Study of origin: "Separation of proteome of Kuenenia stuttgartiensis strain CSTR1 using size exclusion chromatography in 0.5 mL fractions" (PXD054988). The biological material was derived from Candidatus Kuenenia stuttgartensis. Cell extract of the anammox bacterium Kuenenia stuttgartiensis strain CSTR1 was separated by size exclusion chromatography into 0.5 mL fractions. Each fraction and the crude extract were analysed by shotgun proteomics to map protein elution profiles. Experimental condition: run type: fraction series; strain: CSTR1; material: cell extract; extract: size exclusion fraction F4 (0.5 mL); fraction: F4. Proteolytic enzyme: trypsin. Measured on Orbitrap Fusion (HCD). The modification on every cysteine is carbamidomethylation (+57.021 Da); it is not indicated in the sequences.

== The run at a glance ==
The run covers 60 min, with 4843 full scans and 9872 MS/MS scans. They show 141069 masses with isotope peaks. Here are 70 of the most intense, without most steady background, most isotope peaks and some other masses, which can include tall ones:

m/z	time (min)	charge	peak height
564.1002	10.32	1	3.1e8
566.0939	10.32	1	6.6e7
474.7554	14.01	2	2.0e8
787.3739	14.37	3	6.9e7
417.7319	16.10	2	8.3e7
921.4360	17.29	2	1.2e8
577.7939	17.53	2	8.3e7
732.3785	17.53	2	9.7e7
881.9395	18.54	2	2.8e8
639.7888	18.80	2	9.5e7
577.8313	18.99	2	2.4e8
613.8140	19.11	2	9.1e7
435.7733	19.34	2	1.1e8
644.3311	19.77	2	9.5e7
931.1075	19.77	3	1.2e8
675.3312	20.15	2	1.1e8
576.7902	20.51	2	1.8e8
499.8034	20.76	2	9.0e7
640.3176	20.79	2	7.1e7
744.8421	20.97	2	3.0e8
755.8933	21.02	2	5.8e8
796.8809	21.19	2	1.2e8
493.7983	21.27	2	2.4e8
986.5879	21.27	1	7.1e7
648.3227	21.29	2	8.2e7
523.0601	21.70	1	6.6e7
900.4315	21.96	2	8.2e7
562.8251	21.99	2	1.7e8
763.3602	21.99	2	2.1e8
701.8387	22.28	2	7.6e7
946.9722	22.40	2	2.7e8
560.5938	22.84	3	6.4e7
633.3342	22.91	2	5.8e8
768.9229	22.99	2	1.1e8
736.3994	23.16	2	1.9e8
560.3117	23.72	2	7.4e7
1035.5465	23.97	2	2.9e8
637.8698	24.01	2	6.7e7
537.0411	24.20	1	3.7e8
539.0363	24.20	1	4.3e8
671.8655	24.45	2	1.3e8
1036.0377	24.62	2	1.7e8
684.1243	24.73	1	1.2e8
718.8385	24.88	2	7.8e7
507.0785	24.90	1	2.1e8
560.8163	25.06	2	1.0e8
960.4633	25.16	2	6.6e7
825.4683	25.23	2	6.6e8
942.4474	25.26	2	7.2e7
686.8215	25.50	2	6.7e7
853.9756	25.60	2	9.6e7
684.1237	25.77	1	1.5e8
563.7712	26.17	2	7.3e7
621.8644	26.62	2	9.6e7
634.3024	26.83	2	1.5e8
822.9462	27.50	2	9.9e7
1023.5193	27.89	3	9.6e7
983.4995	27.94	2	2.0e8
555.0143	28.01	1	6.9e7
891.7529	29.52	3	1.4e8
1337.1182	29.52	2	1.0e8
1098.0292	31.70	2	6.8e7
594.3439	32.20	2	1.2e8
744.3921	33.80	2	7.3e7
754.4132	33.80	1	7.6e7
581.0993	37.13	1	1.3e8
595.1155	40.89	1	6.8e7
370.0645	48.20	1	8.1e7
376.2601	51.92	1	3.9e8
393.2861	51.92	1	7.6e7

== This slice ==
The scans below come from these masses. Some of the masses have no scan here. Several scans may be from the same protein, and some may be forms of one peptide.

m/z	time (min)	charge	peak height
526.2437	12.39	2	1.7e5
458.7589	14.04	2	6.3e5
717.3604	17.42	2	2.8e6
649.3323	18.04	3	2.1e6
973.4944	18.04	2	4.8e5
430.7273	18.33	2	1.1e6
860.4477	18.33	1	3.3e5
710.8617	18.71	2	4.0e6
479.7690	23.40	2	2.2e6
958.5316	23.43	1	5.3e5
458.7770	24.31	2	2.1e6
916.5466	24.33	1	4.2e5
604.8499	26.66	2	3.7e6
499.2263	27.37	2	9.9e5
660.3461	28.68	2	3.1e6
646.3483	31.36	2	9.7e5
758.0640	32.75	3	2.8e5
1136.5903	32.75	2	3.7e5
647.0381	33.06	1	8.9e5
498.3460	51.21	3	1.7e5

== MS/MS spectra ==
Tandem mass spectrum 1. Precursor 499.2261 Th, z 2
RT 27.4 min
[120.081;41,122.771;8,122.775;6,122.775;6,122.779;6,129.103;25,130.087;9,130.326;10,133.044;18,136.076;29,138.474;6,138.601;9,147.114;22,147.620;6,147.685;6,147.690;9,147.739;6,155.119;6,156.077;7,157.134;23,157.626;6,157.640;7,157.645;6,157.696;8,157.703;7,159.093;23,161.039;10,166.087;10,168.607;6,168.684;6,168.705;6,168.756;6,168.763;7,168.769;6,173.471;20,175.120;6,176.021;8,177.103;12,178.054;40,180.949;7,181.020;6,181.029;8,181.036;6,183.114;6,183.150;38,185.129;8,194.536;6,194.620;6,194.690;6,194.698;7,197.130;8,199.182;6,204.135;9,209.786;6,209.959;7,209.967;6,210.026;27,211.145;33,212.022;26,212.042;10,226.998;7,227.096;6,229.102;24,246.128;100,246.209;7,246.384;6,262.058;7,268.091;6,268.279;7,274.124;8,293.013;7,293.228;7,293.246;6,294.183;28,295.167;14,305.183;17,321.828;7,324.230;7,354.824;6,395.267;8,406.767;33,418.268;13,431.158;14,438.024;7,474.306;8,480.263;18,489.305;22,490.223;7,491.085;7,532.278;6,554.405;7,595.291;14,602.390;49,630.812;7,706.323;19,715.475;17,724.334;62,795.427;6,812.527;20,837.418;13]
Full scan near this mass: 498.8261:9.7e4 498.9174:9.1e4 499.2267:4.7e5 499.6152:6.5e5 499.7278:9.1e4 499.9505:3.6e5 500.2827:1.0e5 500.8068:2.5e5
Labelled peaks:
m/z 147.114: y1 +K
m/z 294.183: y2 +F
m/z 480.263: y3 +W
m/z 595.291: y4 +D
m/z 724.334: y5 +E
m/z 837.418: y6 +I
m/z 274.124: b2 +CI
m/z 129.103: y1-H2O
m/z 130.087: y1-NH3
m/z 706.323: y5-H2O
m/z 133.044: a1
m/z 246.128: a2
m/z 490.223: prec-H2O 2+
m/z 431.158: EDW internal
m/z 120.081: imm F
m/z 159.093: imm W
Candidates: {"CIEDWFK": "99%"}
Protein: Transcription elongation factor GreA (greA, Q1PYP5, Kuenenia stuttgartiensis)

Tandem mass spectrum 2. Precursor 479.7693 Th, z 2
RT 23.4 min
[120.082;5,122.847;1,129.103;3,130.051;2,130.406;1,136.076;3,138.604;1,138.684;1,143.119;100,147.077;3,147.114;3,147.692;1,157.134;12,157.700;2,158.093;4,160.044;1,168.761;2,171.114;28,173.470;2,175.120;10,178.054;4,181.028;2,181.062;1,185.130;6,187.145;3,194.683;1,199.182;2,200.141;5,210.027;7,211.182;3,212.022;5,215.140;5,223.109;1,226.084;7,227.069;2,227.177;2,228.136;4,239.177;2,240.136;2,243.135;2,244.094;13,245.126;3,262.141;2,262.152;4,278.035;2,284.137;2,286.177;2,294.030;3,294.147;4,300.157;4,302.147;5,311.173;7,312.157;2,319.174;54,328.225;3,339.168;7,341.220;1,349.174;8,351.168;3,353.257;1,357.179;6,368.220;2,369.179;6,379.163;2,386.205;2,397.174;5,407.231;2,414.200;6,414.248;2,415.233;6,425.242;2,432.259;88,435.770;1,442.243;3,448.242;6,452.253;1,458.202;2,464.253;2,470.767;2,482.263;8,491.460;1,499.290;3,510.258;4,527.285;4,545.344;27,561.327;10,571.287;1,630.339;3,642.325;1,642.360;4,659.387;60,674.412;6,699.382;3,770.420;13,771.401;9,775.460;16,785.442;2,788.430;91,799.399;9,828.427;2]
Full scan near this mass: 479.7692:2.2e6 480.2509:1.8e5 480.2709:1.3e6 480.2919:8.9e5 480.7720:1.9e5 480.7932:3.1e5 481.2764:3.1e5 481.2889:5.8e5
Labelled peaks:
m/z 175.120: y1 +R
m/z 262.152: y2 +S
m/z 319.174: y3 +G
m/z 432.259: y4 +L
m/z 545.344: y5 +I
m/z 659.387: y6 +N
m/z 788.430: y7 +E
m/z 171.114: b2 +GI
m/z 300.157: b3 +E
m/z 414.200: b4 +N
m/z 527.285: b5 +I
m/z 158.093: y1-NH3
m/z 245.126: y2-NH3
m/z 302.147: y3-NH3
m/z 414.248: y4-H2O
m/z 415.233: y4-NH3
m/z 642.360: y6-NH3
m/z 770.420: y7-H2O
m/z 771.401: y7-NH3
m/z 386.205: y7-NH3 2+
m/z 397.174: b4-NH3
m/z 510.258: b5-NH3
m/z 143.119: a2
m/z 499.290: a5
m/z 470.767: prec-H2O 2+
m/z 199.182: IL-CO internal
m/z 200.141: NI-CO internal
m/z 215.140: IE-CO internal
m/z 226.084: EN-H2O internal
m/z 227.177: IL internal
m/z 228.136: NI internal
m/z 243.135: IE internal
m/z 244.094: EN internal
m/z 339.168: IEN-H2O internal
m/z 341.220: NIL internal
m/z 357.179: IEN internal
Candidates: {"GIENILGSR": "99%"}
Protein: DEAD-box ATP-dependent RNA helicase RhpA (dbpA, Q1Q4T6, Kuenenia stuttgartiensis)

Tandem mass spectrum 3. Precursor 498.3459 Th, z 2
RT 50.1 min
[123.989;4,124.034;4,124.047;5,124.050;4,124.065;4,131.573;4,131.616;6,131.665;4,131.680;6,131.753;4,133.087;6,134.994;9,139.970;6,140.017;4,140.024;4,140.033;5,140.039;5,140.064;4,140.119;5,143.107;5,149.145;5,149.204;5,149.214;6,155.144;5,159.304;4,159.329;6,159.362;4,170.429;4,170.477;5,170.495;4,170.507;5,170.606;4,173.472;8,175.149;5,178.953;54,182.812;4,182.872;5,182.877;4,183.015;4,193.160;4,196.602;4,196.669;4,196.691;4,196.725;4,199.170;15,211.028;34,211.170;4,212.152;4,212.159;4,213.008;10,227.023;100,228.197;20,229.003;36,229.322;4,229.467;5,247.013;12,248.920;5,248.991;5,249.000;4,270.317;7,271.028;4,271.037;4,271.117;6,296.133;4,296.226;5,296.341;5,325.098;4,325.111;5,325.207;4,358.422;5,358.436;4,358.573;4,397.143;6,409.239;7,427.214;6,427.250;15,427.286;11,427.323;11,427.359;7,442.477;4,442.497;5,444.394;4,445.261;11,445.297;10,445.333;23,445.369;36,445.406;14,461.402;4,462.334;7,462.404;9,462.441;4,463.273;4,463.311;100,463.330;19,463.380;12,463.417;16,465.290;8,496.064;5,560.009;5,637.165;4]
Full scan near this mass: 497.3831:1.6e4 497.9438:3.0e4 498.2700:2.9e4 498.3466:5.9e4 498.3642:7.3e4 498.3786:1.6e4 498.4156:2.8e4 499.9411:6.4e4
Labelled peaks: no ion series assigned
Candidates: unassigned

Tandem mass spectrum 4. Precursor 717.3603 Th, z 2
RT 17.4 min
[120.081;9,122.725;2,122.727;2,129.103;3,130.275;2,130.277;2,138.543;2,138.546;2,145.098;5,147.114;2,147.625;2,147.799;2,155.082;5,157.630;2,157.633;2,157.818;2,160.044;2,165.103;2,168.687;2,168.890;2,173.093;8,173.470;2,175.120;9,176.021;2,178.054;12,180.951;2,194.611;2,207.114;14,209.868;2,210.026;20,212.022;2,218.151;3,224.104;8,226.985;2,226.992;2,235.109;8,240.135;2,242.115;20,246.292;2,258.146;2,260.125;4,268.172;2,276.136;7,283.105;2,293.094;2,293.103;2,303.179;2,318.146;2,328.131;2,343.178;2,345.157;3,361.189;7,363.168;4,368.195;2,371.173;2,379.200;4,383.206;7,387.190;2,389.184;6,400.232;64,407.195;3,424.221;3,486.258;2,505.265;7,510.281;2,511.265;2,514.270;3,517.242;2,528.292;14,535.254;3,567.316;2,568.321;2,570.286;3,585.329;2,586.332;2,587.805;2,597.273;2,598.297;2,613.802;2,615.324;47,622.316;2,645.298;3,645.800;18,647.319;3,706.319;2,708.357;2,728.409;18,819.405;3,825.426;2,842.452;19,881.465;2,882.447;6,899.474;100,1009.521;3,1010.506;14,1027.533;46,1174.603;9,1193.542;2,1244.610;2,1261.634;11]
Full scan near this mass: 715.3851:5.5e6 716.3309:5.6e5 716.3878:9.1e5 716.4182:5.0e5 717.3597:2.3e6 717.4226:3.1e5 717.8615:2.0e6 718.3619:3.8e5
Labelled peaks:
m/z 175.120: y1 +R
m/z 303.179: y2 +Q
m/z 400.232: y3 +P
m/z 528.292: y4 +Q
m/z 615.324: y5 +S
m/z 728.409: y6 +L
m/z 842.452: y7 +N
m/z 899.474: y8 +G
m/z 1027.533: y9 +Q
m/z 514.270: y9 2+
m/z 1174.603: y10 +F
m/z 587.805: y10 2+
m/z 1261.634: y11 +S
m/z 173.093: b2 +AT
m/z 260.125: b3 +S
m/z 407.195: b4 +F
m/z 535.254: b5 +Q
m/z 706.319: b7 +GN
m/z 819.405: b8 +L
m/z 383.206: y3-NH3
m/z 510.281: y4-H2O
m/z 511.265: y4-NH3
m/z 598.297: y5-NH3
m/z 825.426: y7-NH3
m/z 881.465: y8-H2O
m/z 882.447: y8-NH3
m/z 1009.521: y9-H2O
m/z 1010.506: y9-NH3
m/z 505.265: y9-H2O 2+
m/z 1244.610: y11-NH3
m/z 622.316: y11-H2O 2+
m/z 155.082: b2-H2O
m/z 242.115: b3-H2O
m/z 389.184: b4-H2O
m/z 517.242: b5-H2O
m/z 145.098: a2
m/z 379.200: a4
m/z 708.357: prec-H2O 2+
m/z 207.114: SF-CO internal
m/z 235.109: SF internal
m/z 276.136: FQ internal
m/z 345.157: SFQ-H2O internal
m/z 363.168: SFQ internal
m/z 120.081: imm F
Candidates: {"ATSFQGNLSQPQR": "99%"}
Protein: DEAD-box ATP-dependent RNA helicase RhpA (dbpA, Q1Q4T6, Kuenenia stuttgartiensis)

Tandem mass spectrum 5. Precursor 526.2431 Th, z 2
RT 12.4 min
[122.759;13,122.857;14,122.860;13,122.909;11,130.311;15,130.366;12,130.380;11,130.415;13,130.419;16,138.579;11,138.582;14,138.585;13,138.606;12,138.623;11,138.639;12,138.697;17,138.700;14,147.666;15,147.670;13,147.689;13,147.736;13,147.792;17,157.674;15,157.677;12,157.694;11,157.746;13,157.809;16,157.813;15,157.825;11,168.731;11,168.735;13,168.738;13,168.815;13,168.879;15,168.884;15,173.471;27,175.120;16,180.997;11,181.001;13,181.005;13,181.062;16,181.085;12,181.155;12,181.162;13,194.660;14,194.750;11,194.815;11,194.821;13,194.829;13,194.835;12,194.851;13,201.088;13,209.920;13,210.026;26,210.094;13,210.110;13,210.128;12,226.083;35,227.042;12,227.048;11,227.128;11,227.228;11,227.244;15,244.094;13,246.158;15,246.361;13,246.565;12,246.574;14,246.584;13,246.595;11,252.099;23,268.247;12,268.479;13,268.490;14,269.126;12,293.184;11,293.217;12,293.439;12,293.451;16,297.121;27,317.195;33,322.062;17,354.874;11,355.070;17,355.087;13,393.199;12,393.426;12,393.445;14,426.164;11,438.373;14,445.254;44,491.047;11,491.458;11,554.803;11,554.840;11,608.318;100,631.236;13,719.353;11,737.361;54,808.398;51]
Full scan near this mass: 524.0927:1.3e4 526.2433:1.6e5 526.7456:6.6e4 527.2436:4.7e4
Labelled peaks:
m/z 175.120: y1 +R
m/z 246.158: y2 +A
m/z 317.195: y3 +A
m/z 445.254: y4 +Q
m/z 608.318: y5 +Y
m/z 737.361: y6 +E
m/z 808.398: y7 +A
m/z 244.094: b2 +EN
m/z 719.353: y6-H2O
m/z 226.083: b2-H2O
m/z 297.121: b3-H2O
m/z 426.164: b4-H2O
Candidates: {"ENAEYQAAR": "99%"}
Protein: Transcription elongation factor GreA (greA, Q1PYP5, Kuenenia stuttgartiensis)

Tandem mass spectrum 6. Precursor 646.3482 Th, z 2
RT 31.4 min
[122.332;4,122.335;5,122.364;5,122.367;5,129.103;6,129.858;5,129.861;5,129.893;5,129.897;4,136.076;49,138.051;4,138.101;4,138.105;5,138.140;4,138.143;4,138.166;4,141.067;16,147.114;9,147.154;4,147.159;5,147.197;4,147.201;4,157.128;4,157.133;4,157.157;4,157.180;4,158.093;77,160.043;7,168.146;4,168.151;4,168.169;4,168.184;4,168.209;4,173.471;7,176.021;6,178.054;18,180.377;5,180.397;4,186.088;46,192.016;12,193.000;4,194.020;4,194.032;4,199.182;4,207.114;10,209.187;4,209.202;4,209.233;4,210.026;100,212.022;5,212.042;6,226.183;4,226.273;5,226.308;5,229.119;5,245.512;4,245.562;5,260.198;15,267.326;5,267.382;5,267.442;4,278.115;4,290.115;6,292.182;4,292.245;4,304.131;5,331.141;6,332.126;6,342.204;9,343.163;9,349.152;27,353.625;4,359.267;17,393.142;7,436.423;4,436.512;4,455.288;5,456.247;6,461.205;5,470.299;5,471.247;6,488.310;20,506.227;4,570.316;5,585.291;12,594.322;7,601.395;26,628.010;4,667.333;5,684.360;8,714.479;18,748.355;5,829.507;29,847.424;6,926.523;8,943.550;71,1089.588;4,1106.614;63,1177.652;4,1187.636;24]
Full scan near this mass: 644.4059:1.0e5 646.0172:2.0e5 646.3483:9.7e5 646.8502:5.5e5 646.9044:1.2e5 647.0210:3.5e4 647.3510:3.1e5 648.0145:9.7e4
Labelled peaks:
m/z 147.114: y1 +K
m/z 260.198: y2 +L
m/z 359.267: y3 +V
m/z 488.310: y4 +E
m/z 601.395: y5 +L
m/z 714.479: y6 +L
m/z 829.507: y7 +D
m/z 943.550: y8 +N
m/z 1106.614: y9 +Y
m/z 1177.652: y10 +A
m/z 186.088: b2 +NA
m/z 349.152: b3 +Y
m/z 129.103: y1-H2O
m/z 470.299: y4-H2O
m/z 926.523: y8-NH3
m/z 1089.588: y9-NH3
m/z 331.141: b3-H2O
m/z 332.126: b3-NH3
m/z 158.093: a2
m/z 229.119: DL internal
m/z 278.115: YN internal
m/z 342.204: DLL internal
m/z 343.163: NDL internal
m/z 393.142: YND internal
m/z 455.288: LLEV internal
m/z 456.247: NDLL internal
m/z 471.247: DLLE internal
m/z 506.227: YNDL internal
m/z 136.076: imm Y
Candidates: {"NAYNDLLEVLK": "99%"}
Protein: Transcription elongation factor GreA (greA, Q1PYP5, Kuenenia stuttgartiensis)

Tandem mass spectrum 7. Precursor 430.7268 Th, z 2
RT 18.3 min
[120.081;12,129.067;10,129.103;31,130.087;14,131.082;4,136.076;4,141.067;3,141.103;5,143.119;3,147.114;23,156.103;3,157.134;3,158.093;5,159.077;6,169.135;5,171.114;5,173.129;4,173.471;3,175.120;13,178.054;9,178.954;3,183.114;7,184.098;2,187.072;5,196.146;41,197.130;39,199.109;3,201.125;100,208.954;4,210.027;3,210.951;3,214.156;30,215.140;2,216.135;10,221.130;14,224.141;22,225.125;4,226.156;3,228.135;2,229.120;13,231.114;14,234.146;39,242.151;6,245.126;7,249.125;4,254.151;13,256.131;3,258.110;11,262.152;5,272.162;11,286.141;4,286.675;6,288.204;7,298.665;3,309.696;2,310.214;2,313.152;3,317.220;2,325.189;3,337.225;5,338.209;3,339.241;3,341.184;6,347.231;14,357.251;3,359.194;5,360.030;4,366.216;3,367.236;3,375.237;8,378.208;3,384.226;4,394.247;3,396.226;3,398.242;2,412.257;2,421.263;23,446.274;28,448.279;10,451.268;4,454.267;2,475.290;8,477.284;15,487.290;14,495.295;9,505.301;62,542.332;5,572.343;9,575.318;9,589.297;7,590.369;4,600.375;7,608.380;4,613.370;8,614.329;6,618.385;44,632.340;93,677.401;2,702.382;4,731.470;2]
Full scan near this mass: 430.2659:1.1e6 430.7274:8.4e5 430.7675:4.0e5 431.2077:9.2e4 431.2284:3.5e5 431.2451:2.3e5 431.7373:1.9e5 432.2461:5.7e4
Labelled peaks:
m/z 175.120: y1 +R
m/z 262.152: y2 +S
m/z 375.237: y3 +I
m/z 446.274: y4 +A
m/z 575.318: y5 +E
m/z 632.340: y6 +G
m/z 229.120: b2 +DL
m/z 286.141: b3 +G
m/z 158.093: y1-NH3
m/z 245.126: y2-NH3
m/z 614.329: y6-H2O
m/z 201.125: a2
m/z 254.151: AIS-H2O internal
m/z 258.110: GEA internal
m/z 272.162: AIS internal
Candidates: {"DLGEAISR": "95%"}
Protein: Transcription elongation factor GreA (greA, Q1PYP5, Kuenenia stuttgartiensis)
Probably co-isolated: QIIGTLSK/2 at m/z 430.27, with y1 147.114, y2 234.146, b2 242.151, y3 347.231, b4 412.257, y4 448.279, y5 505.301, y6 618.385, y7 731.470

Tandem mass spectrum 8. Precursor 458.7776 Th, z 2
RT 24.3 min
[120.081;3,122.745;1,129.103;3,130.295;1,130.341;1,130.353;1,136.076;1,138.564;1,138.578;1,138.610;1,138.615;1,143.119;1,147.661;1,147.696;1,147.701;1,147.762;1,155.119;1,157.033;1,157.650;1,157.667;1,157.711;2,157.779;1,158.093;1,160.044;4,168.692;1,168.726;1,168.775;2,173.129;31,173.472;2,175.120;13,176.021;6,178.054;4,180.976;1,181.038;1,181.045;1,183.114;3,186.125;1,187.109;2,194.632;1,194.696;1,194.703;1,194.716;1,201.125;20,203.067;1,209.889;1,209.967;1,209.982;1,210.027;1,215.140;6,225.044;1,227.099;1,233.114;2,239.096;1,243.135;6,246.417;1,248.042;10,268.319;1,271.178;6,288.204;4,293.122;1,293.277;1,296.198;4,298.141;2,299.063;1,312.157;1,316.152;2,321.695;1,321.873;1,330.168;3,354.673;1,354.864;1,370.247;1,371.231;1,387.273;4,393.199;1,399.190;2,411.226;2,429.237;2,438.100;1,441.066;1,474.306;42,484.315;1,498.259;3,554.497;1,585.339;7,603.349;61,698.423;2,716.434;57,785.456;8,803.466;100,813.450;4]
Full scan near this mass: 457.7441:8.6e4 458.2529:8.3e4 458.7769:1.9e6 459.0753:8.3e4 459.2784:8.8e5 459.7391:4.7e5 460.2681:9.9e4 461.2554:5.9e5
Labelled peaks:
m/z 175.120: y1 +R
m/z 288.204: y2 +I
m/z 387.273: y3 +V
m/z 474.306: y4 +S
m/z 603.349: y5 +E
m/z 716.434: y6 +I
m/z 803.466: y7 +S
m/z 201.125: b2 +IS
m/z 158.093: y1-NH3
m/z 271.178: y2-NH3
m/z 370.247: y3-NH3
m/z 585.339: y5-H2O
m/z 698.423: y6-H2O
m/z 785.456: y7-H2O
m/z 183.114: b2-H2O
m/z 296.198: b3-H2O
m/z 173.129: a2
m/z 187.109: SV internal
m/z 215.140: IE-CO internal
m/z 243.135: IE internal
m/z 298.141: ESV-H2O internal
m/z 312.157: SIE-H2O internal
m/z 316.152: ESV internal
m/z 330.168: SIE internal
m/z 429.237: IESV internal
Candidates: {"ISIESVIR": "99%"}
Protein: Transcription elongation factor GreA (greA, Q1PYP5, Kuenenia stuttgartiensis)

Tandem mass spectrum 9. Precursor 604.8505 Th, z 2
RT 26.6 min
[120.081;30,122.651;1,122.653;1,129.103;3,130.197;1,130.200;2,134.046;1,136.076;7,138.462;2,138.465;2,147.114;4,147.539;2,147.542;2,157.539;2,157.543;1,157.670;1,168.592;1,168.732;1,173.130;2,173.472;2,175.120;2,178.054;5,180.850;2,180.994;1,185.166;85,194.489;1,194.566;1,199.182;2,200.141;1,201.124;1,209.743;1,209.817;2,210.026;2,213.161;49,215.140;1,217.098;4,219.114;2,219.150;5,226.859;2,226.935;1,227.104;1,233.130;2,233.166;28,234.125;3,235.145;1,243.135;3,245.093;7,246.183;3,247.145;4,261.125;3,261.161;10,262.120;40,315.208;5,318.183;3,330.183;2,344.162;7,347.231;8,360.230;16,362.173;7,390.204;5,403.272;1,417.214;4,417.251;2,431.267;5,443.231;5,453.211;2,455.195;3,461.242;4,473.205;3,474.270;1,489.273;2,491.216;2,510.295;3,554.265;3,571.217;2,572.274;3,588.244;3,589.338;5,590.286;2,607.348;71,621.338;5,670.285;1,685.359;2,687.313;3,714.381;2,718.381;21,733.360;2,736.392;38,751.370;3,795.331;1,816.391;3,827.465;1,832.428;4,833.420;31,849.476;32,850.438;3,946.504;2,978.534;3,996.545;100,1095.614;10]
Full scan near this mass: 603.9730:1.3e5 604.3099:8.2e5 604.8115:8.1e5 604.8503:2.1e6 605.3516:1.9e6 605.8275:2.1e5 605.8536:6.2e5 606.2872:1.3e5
Labelled peaks:
m/z 147.114: y1 +K
m/z 246.183: y2 +V
m/z 347.231: y3 +T
m/z 510.295: y4 +Y
m/z 607.348: y5 +P
m/z 736.392: y6 +E
m/z 849.476: y7 +I
m/z 996.545: y8 +F
m/z 1095.614: y9 +V
m/z 213.161: b2 +IV
m/z 360.230: b3 +F
m/z 129.103: y1-H2O
m/z 589.338: y5-H2O
m/z 718.381: y6-H2O
m/z 978.534: y8-H2O
m/z 185.166: a2
m/z 173.130: TV-CO internal
m/z 201.124: TV internal
m/z 215.140: IE-CO internal
m/z 219.150: VF-CO internal
m/z 227.104: EP internal
m/z 233.130: PY-CO internal
m/z 233.166: FI-CO internal
m/z 243.135: IE internal
m/z 247.145: VF internal
m/z 261.125: PY internal
m/z 261.161: FI internal
m/z 344.162: PYT-H2O internal
m/z 362.173: PYT internal
m/z 390.204: FIE internal
m/z 461.242: PYTV internal
m/z 489.273: VFIE internal
m/z 491.216: EPYT internal
m/z 120.081: imm F
m/z 136.076: imm Y
Candidates: {"IVFIEPYTVK": "99%"}
Protein: Transcription elongation factor GreA (greA, Q1PYP5, Kuenenia stuttgartiensis)

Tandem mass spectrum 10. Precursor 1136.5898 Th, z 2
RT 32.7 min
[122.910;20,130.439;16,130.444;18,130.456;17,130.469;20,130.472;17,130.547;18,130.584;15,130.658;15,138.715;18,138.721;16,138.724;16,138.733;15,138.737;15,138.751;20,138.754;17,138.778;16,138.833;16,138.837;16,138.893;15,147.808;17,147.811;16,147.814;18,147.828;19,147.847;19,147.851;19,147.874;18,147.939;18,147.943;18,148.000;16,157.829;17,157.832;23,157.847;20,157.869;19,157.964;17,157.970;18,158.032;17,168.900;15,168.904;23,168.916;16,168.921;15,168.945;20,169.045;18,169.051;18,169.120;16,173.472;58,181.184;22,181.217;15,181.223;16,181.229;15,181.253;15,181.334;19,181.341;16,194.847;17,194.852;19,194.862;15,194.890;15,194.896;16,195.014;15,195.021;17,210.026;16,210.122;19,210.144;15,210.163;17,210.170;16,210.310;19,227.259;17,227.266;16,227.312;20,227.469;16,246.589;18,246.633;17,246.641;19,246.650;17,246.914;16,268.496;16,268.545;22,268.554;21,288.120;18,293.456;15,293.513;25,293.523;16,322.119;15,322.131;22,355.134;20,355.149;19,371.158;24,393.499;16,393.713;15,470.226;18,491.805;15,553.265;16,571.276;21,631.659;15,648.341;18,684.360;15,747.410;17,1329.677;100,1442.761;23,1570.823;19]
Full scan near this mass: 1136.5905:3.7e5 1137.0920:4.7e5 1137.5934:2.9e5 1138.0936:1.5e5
Labelled peaks:
m/z 648.341: y5
m/z 747.410: y6 +V
m/z 1329.677: y11
m/z 1442.761: y12 +L
m/z 1570.823: y13 +Q
m/z 288.120: b3 +TGE
m/z 371.158: b4-H2O
m/z 470.226: b5-H2O
m/z 571.276: b6-H2O
m/z 684.360: b7-H2O
Candidates: {"TGETVTIQLPENEIVCDIIK": "90%"}
Protein: Transcription elongation factor GreA (greA, Q1PYP5, Kuenenia stuttgartiensis)

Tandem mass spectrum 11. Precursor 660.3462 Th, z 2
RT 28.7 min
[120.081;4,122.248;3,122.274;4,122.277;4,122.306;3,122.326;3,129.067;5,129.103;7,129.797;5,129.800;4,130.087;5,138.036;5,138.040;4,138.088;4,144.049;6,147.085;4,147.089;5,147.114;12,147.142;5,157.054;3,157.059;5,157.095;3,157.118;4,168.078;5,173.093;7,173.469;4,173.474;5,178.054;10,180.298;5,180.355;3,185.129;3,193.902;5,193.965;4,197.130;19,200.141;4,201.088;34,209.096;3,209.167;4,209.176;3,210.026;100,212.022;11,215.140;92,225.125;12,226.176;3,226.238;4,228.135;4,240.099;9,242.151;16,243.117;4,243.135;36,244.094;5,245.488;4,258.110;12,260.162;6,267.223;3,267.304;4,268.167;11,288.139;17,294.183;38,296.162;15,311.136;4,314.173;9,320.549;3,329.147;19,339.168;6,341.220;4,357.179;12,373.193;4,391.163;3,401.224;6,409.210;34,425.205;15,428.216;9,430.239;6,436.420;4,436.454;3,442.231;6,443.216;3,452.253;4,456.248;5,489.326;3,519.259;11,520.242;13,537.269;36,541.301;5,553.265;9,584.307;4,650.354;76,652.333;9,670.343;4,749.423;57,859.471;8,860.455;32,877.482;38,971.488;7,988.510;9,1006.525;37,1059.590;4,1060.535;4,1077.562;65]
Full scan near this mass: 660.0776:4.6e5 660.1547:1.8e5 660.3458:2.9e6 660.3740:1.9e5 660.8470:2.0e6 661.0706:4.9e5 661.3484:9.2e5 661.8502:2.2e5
Labelled peaks:
m/z 147.114: y1 +K
m/z 294.183: y2 +F
m/z 409.210: y3 +D
m/z 537.269: y4 +Q
m/z 650.354: y5 +L
m/z 749.423: y6 +V
m/z 877.482: y7 +Q
m/z 1006.525: y8 +E
m/z 1077.562: y9 +A
m/z 243.135: b2 +EL
m/z 314.173: b3 +A
m/z 443.216: b4 +E
m/z 670.343: b6 +QV
m/z 129.103: y1-H2O
m/z 130.087: y1-NH3
m/z 519.259: y4-H2O
m/z 520.242: y4-NH3
m/z 859.471: y7-H2O
m/z 860.455: y7-NH3
m/z 430.239: y7-H2O 2+
m/z 988.510: y8-H2O
m/z 1060.535: y9-NH3
m/z 225.125: b2-H2O
m/z 296.162: b3-H2O
m/z 425.205: b4-H2O
m/z 553.265: b5-H2O
m/z 652.333: b6-H2O
m/z 215.140: a2
m/z 173.093: AE-CO internal
m/z 185.129: LA internal
m/z 200.141: QV-CO internal
m/z 201.088: AE internal
m/z 228.135: QV internal
m/z 240.099: EQ-H2O internal
m/z 242.151: LQ internal
m/z 244.094: QD internal
m/z 258.110: EQ internal
m/z 311.136: AEQ-H2O internal
m/z 329.147: AEQ internal
m/z 339.168: EQV-H2O internal
m/z 341.220: QVL internal
m/z 357.179: EQV internal
m/z 391.163: QDF internal
m/z 428.216: AEQV internal
m/z 442.231: LAEQ internal
m/z 456.248: VLQD internal
m/z 120.081: imm F
Candidates: {"ELAEQVLQDFK": "99%"}
Protein: DEAD-box ATP-dependent RNA helicase RhpA (dbpA, Q1Q4T6, Kuenenia stuttgartiensis)

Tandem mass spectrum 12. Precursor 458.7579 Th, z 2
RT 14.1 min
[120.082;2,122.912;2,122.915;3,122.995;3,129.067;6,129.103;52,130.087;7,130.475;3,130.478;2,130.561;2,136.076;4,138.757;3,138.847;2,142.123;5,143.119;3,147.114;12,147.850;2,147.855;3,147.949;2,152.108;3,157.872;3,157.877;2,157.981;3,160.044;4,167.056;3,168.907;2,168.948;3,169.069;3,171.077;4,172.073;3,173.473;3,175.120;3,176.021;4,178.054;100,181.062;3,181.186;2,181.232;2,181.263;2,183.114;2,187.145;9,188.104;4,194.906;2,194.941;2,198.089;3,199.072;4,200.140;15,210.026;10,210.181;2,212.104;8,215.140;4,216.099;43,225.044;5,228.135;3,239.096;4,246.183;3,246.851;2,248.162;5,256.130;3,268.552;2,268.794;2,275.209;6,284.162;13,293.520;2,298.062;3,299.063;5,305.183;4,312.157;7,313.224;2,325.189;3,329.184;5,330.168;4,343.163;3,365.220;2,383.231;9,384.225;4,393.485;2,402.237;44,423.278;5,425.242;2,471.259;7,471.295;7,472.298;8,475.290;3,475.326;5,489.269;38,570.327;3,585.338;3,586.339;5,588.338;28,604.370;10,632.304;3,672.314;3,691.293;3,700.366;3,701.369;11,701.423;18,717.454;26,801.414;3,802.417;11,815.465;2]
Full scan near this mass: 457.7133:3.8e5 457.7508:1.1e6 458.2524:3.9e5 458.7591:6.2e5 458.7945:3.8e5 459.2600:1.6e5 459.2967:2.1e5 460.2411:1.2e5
Labelled peaks:
m/z 147.114: y1 +K
m/z 248.162: y2 +T
m/z 305.183: y3 +G
m/z 402.237: y4 +P
m/z 489.269: y5 +S
m/z 588.338: y6 +V
m/z 701.423: y7 +I
m/z 815.465: y8 +N
m/z 216.099: b2 +TN
m/z 329.184: b3 +I
m/z 129.103: y1-H2O
m/z 130.087: y1-NH3
m/z 384.225: y4-H2O
m/z 471.259: y5-H2O
m/z 570.327: y6-H2O
m/z 198.089: b2-H2O
m/z 199.072: b2-NH3
m/z 312.157: b3-NH3
m/z 188.104: a2
m/z 256.130: PGT internal
m/z 284.162: VSP internal
m/z 343.163: SPGT internal
Candidates: {"TNIVSPGTK": "99%"}
Protein: Transcription elongation factor GreA (greA, Q1PYP5, Kuenenia stuttgartiensis)

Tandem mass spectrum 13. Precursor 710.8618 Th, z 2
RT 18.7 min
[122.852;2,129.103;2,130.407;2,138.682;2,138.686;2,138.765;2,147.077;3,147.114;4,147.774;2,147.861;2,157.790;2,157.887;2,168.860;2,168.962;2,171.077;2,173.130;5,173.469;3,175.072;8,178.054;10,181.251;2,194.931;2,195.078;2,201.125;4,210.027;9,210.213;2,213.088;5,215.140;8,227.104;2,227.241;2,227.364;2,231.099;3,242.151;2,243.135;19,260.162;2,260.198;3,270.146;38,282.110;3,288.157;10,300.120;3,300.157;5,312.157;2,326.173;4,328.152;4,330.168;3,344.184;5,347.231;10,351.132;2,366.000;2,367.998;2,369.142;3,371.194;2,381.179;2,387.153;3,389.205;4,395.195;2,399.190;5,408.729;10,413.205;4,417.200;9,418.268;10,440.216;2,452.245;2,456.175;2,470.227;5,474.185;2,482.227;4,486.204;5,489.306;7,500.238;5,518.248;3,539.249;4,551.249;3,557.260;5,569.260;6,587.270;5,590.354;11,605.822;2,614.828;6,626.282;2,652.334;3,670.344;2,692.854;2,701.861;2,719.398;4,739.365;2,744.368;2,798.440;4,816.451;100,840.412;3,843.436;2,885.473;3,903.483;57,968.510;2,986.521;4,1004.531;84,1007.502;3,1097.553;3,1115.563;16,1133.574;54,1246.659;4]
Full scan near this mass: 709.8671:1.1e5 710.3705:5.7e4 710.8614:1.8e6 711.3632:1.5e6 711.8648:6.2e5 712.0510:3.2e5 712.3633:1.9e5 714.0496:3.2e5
Labelled peaks:
m/z 147.114: y1 +K
m/z 260.198: y2 +L
m/z 347.231: y3 +S
m/z 418.268: y4 +A
m/z 489.306: y5 +A
m/z 590.354: y6 +T
m/z 719.398: y7 +E
m/z 816.451: y8 +P
m/z 408.729: y8 2+
m/z 903.483: y9 +S
m/z 452.245: y9 2+
m/z 1004.531: y10 +T
m/z 1133.574: y11 +E
m/z 1246.659: y12 +I
m/z 175.072: b2 +SS
m/z 288.157: b3 +I
m/z 417.200: b4 +E
m/z 518.248: b5 +T
m/z 129.103: y1-H2O
m/z 798.440: y8-H2O
m/z 885.473: y9-H2O
m/z 986.521: y10-H2O
m/z 1115.563: y11-H2O
m/z 614.828: y12-H2O 2+
m/z 270.146: b3-H2O
m/z 399.190: b4-H2O
m/z 500.238: b5-H2O
m/z 587.270: b6-H2O
m/z 147.077: a2
m/z 260.162: a3
m/z 389.205: a4
m/z 701.861: prec-H2O 2+
m/z 173.130: SI-CO internal
m/z 201.125: SI internal
m/z 213.088: ET-H2O internal
m/z 215.140: IE-CO internal
m/z 227.104: PE internal
m/z 231.099: ET internal
m/z 243.135: IE internal
m/z 312.157: SIE-H2O internal
m/z 326.173: IET-H2O internal
m/z 328.152: PET internal
m/z 330.168: SIE internal
m/z 344.184: IET internal
m/z 470.227: PETAA internal
m/z 557.260: PETAAS internal
Candidates: {"SSIETSPETAASLK": "99%"}
Protein: Transcription elongation factor GreA (greA, Q1PYP5, Kuenenia stuttgartiensis)

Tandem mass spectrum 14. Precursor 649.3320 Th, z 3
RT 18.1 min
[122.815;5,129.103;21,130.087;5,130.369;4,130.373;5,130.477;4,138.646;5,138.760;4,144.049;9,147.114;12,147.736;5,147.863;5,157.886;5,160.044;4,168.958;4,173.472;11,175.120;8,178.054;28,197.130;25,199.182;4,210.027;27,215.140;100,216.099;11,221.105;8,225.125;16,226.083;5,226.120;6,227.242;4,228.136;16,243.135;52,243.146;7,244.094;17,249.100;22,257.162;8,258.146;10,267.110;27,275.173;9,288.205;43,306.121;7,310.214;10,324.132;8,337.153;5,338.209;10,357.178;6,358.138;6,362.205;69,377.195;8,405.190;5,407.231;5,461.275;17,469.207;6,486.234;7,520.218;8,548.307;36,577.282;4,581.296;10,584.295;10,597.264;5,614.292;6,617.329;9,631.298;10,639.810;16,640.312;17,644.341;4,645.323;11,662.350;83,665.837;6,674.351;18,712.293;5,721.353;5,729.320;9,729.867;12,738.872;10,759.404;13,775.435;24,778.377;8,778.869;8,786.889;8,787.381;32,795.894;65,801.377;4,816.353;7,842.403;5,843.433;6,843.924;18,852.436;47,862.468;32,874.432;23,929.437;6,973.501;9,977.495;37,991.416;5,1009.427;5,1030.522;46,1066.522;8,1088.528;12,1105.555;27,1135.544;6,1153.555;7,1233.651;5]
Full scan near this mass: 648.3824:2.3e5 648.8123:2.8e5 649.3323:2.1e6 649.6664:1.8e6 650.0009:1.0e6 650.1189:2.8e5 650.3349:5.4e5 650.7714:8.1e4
Labelled peaks:
m/z 147.114: y1 +K
m/z 275.173: y2 +Q
m/z 362.205: y3 +S
m/z 461.275: y4 +V
m/z 548.307: y5 +S
m/z 662.350: y6 +N
m/z 775.435: y7 +L
m/z 862.468: y8 +S
m/z 977.495: y9 +D
m/z 1105.555: y10 +Q
m/z 1233.651: y11 +K
m/z 617.329: y11 2+
m/z 674.351: y12 2+ +N
m/z 738.872: y13 2+ +E
m/z 795.894: y14 2+ +N
m/z 852.436: y15 2+ +I
m/z 243.135: b2 +EL
m/z 129.103: y1-H2O
m/z 130.087: y1-NH3
m/z 257.162: y2-H2O
m/z 258.146: y2-NH3
m/z 644.341: y6-H2O
m/z 645.323: y6-NH3
m/z 1088.528: y10-NH3
m/z 665.837: y12-NH3 2+
m/z 729.867: y13-H2O 2+
m/z 786.889: y14-H2O 2+
m/z 787.381: y14-NH3 2+
m/z 843.433: y15-H2O 2+
m/z 843.924: y15-NH3 2+
m/z 225.125: b2-H2O
m/z 338.209: b3-H2O
m/z 581.296: b5-H2O
m/z 1066.522: b9-H2O
m/z 1153.555: b10-H2O
m/z 577.282: b10-H2O 2+
m/z 215.140: a2
m/z 216.099: SQ internal
m/z 226.083: NE-H2O internal
m/z 228.136: IN internal
m/z 243.146: NK internal
m/z 244.094: NE internal
m/z 357.178: INE internal
m/z 358.138: NEN internal
m/z 486.234: NENK internal
Candidates: {"ELINENKQDSLNSVSQK": "99%"}
Protein: Transcription elongation factor GreA (greA, Q1PYP5, Kuenenia stuttgartiensis)
Probably co-isolated: EHGVDLNEDIR/2 at m/z 648.81, with y1 175.120, b2 267.110, y2 288.205, b3 324.132, y6 759.404, y7 874.432, y8 973.501, b9 1009.427, y9 1030.522

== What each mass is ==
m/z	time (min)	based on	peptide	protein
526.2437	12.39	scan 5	ENAEYQAAR	greA
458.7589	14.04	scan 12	TNIVSPGTK	greA
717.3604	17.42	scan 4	ATSFQGNLSQPQR	dbpA
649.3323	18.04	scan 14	ELINENKQDSLNSVSQK	greA
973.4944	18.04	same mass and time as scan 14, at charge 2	ELINENKQDSLNSVSQK	greA
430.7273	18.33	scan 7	DLGEAISR	greA
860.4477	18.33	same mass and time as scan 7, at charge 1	DLGEAISR	greA
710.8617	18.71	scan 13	SSIETSPETAASLK	greA
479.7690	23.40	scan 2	GIENILGSR	dbpA
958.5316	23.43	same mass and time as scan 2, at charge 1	GIENILGSR	dbpA
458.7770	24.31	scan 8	ISIESVIR	greA
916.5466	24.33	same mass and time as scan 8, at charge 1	ISIESVIR	greA
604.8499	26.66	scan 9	IVFIEPYTVK	greA
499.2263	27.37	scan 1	CIEDWFK	greA
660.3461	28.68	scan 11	ELAEQVLQDFK	dbpA
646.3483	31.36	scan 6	NAYNDLLEVLK	greA
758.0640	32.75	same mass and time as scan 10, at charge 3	TGETVTIQLPENEIVCDIIK	greA
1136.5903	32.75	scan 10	TGETVTIQLPENEIVCDIIK	greA
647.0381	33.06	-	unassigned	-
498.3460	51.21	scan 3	unassigned	-

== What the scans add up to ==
- Scans 1, 5, 6, 7, 8, 9, 10, 12, 13 and 14: 10 peptides of Transcription elongation factor GreA (greA, Q1PYP5, Kuenenia stuttgartiensis). These scans cover residues 78-88, 125-138, 438-454, 553-567, 615-622, 627-635, 655-673 and 717-736 of its 741 residues.
- Scans 2, 4 and 11: 3 peptides of DEAD-box ATP-dependent RNA helicase RhpA (dbpA, Q1Q4T6, Kuenenia stuttgartiensis). These scans cover residues 82-92, 267-279 and 354-362 of its 449 residues.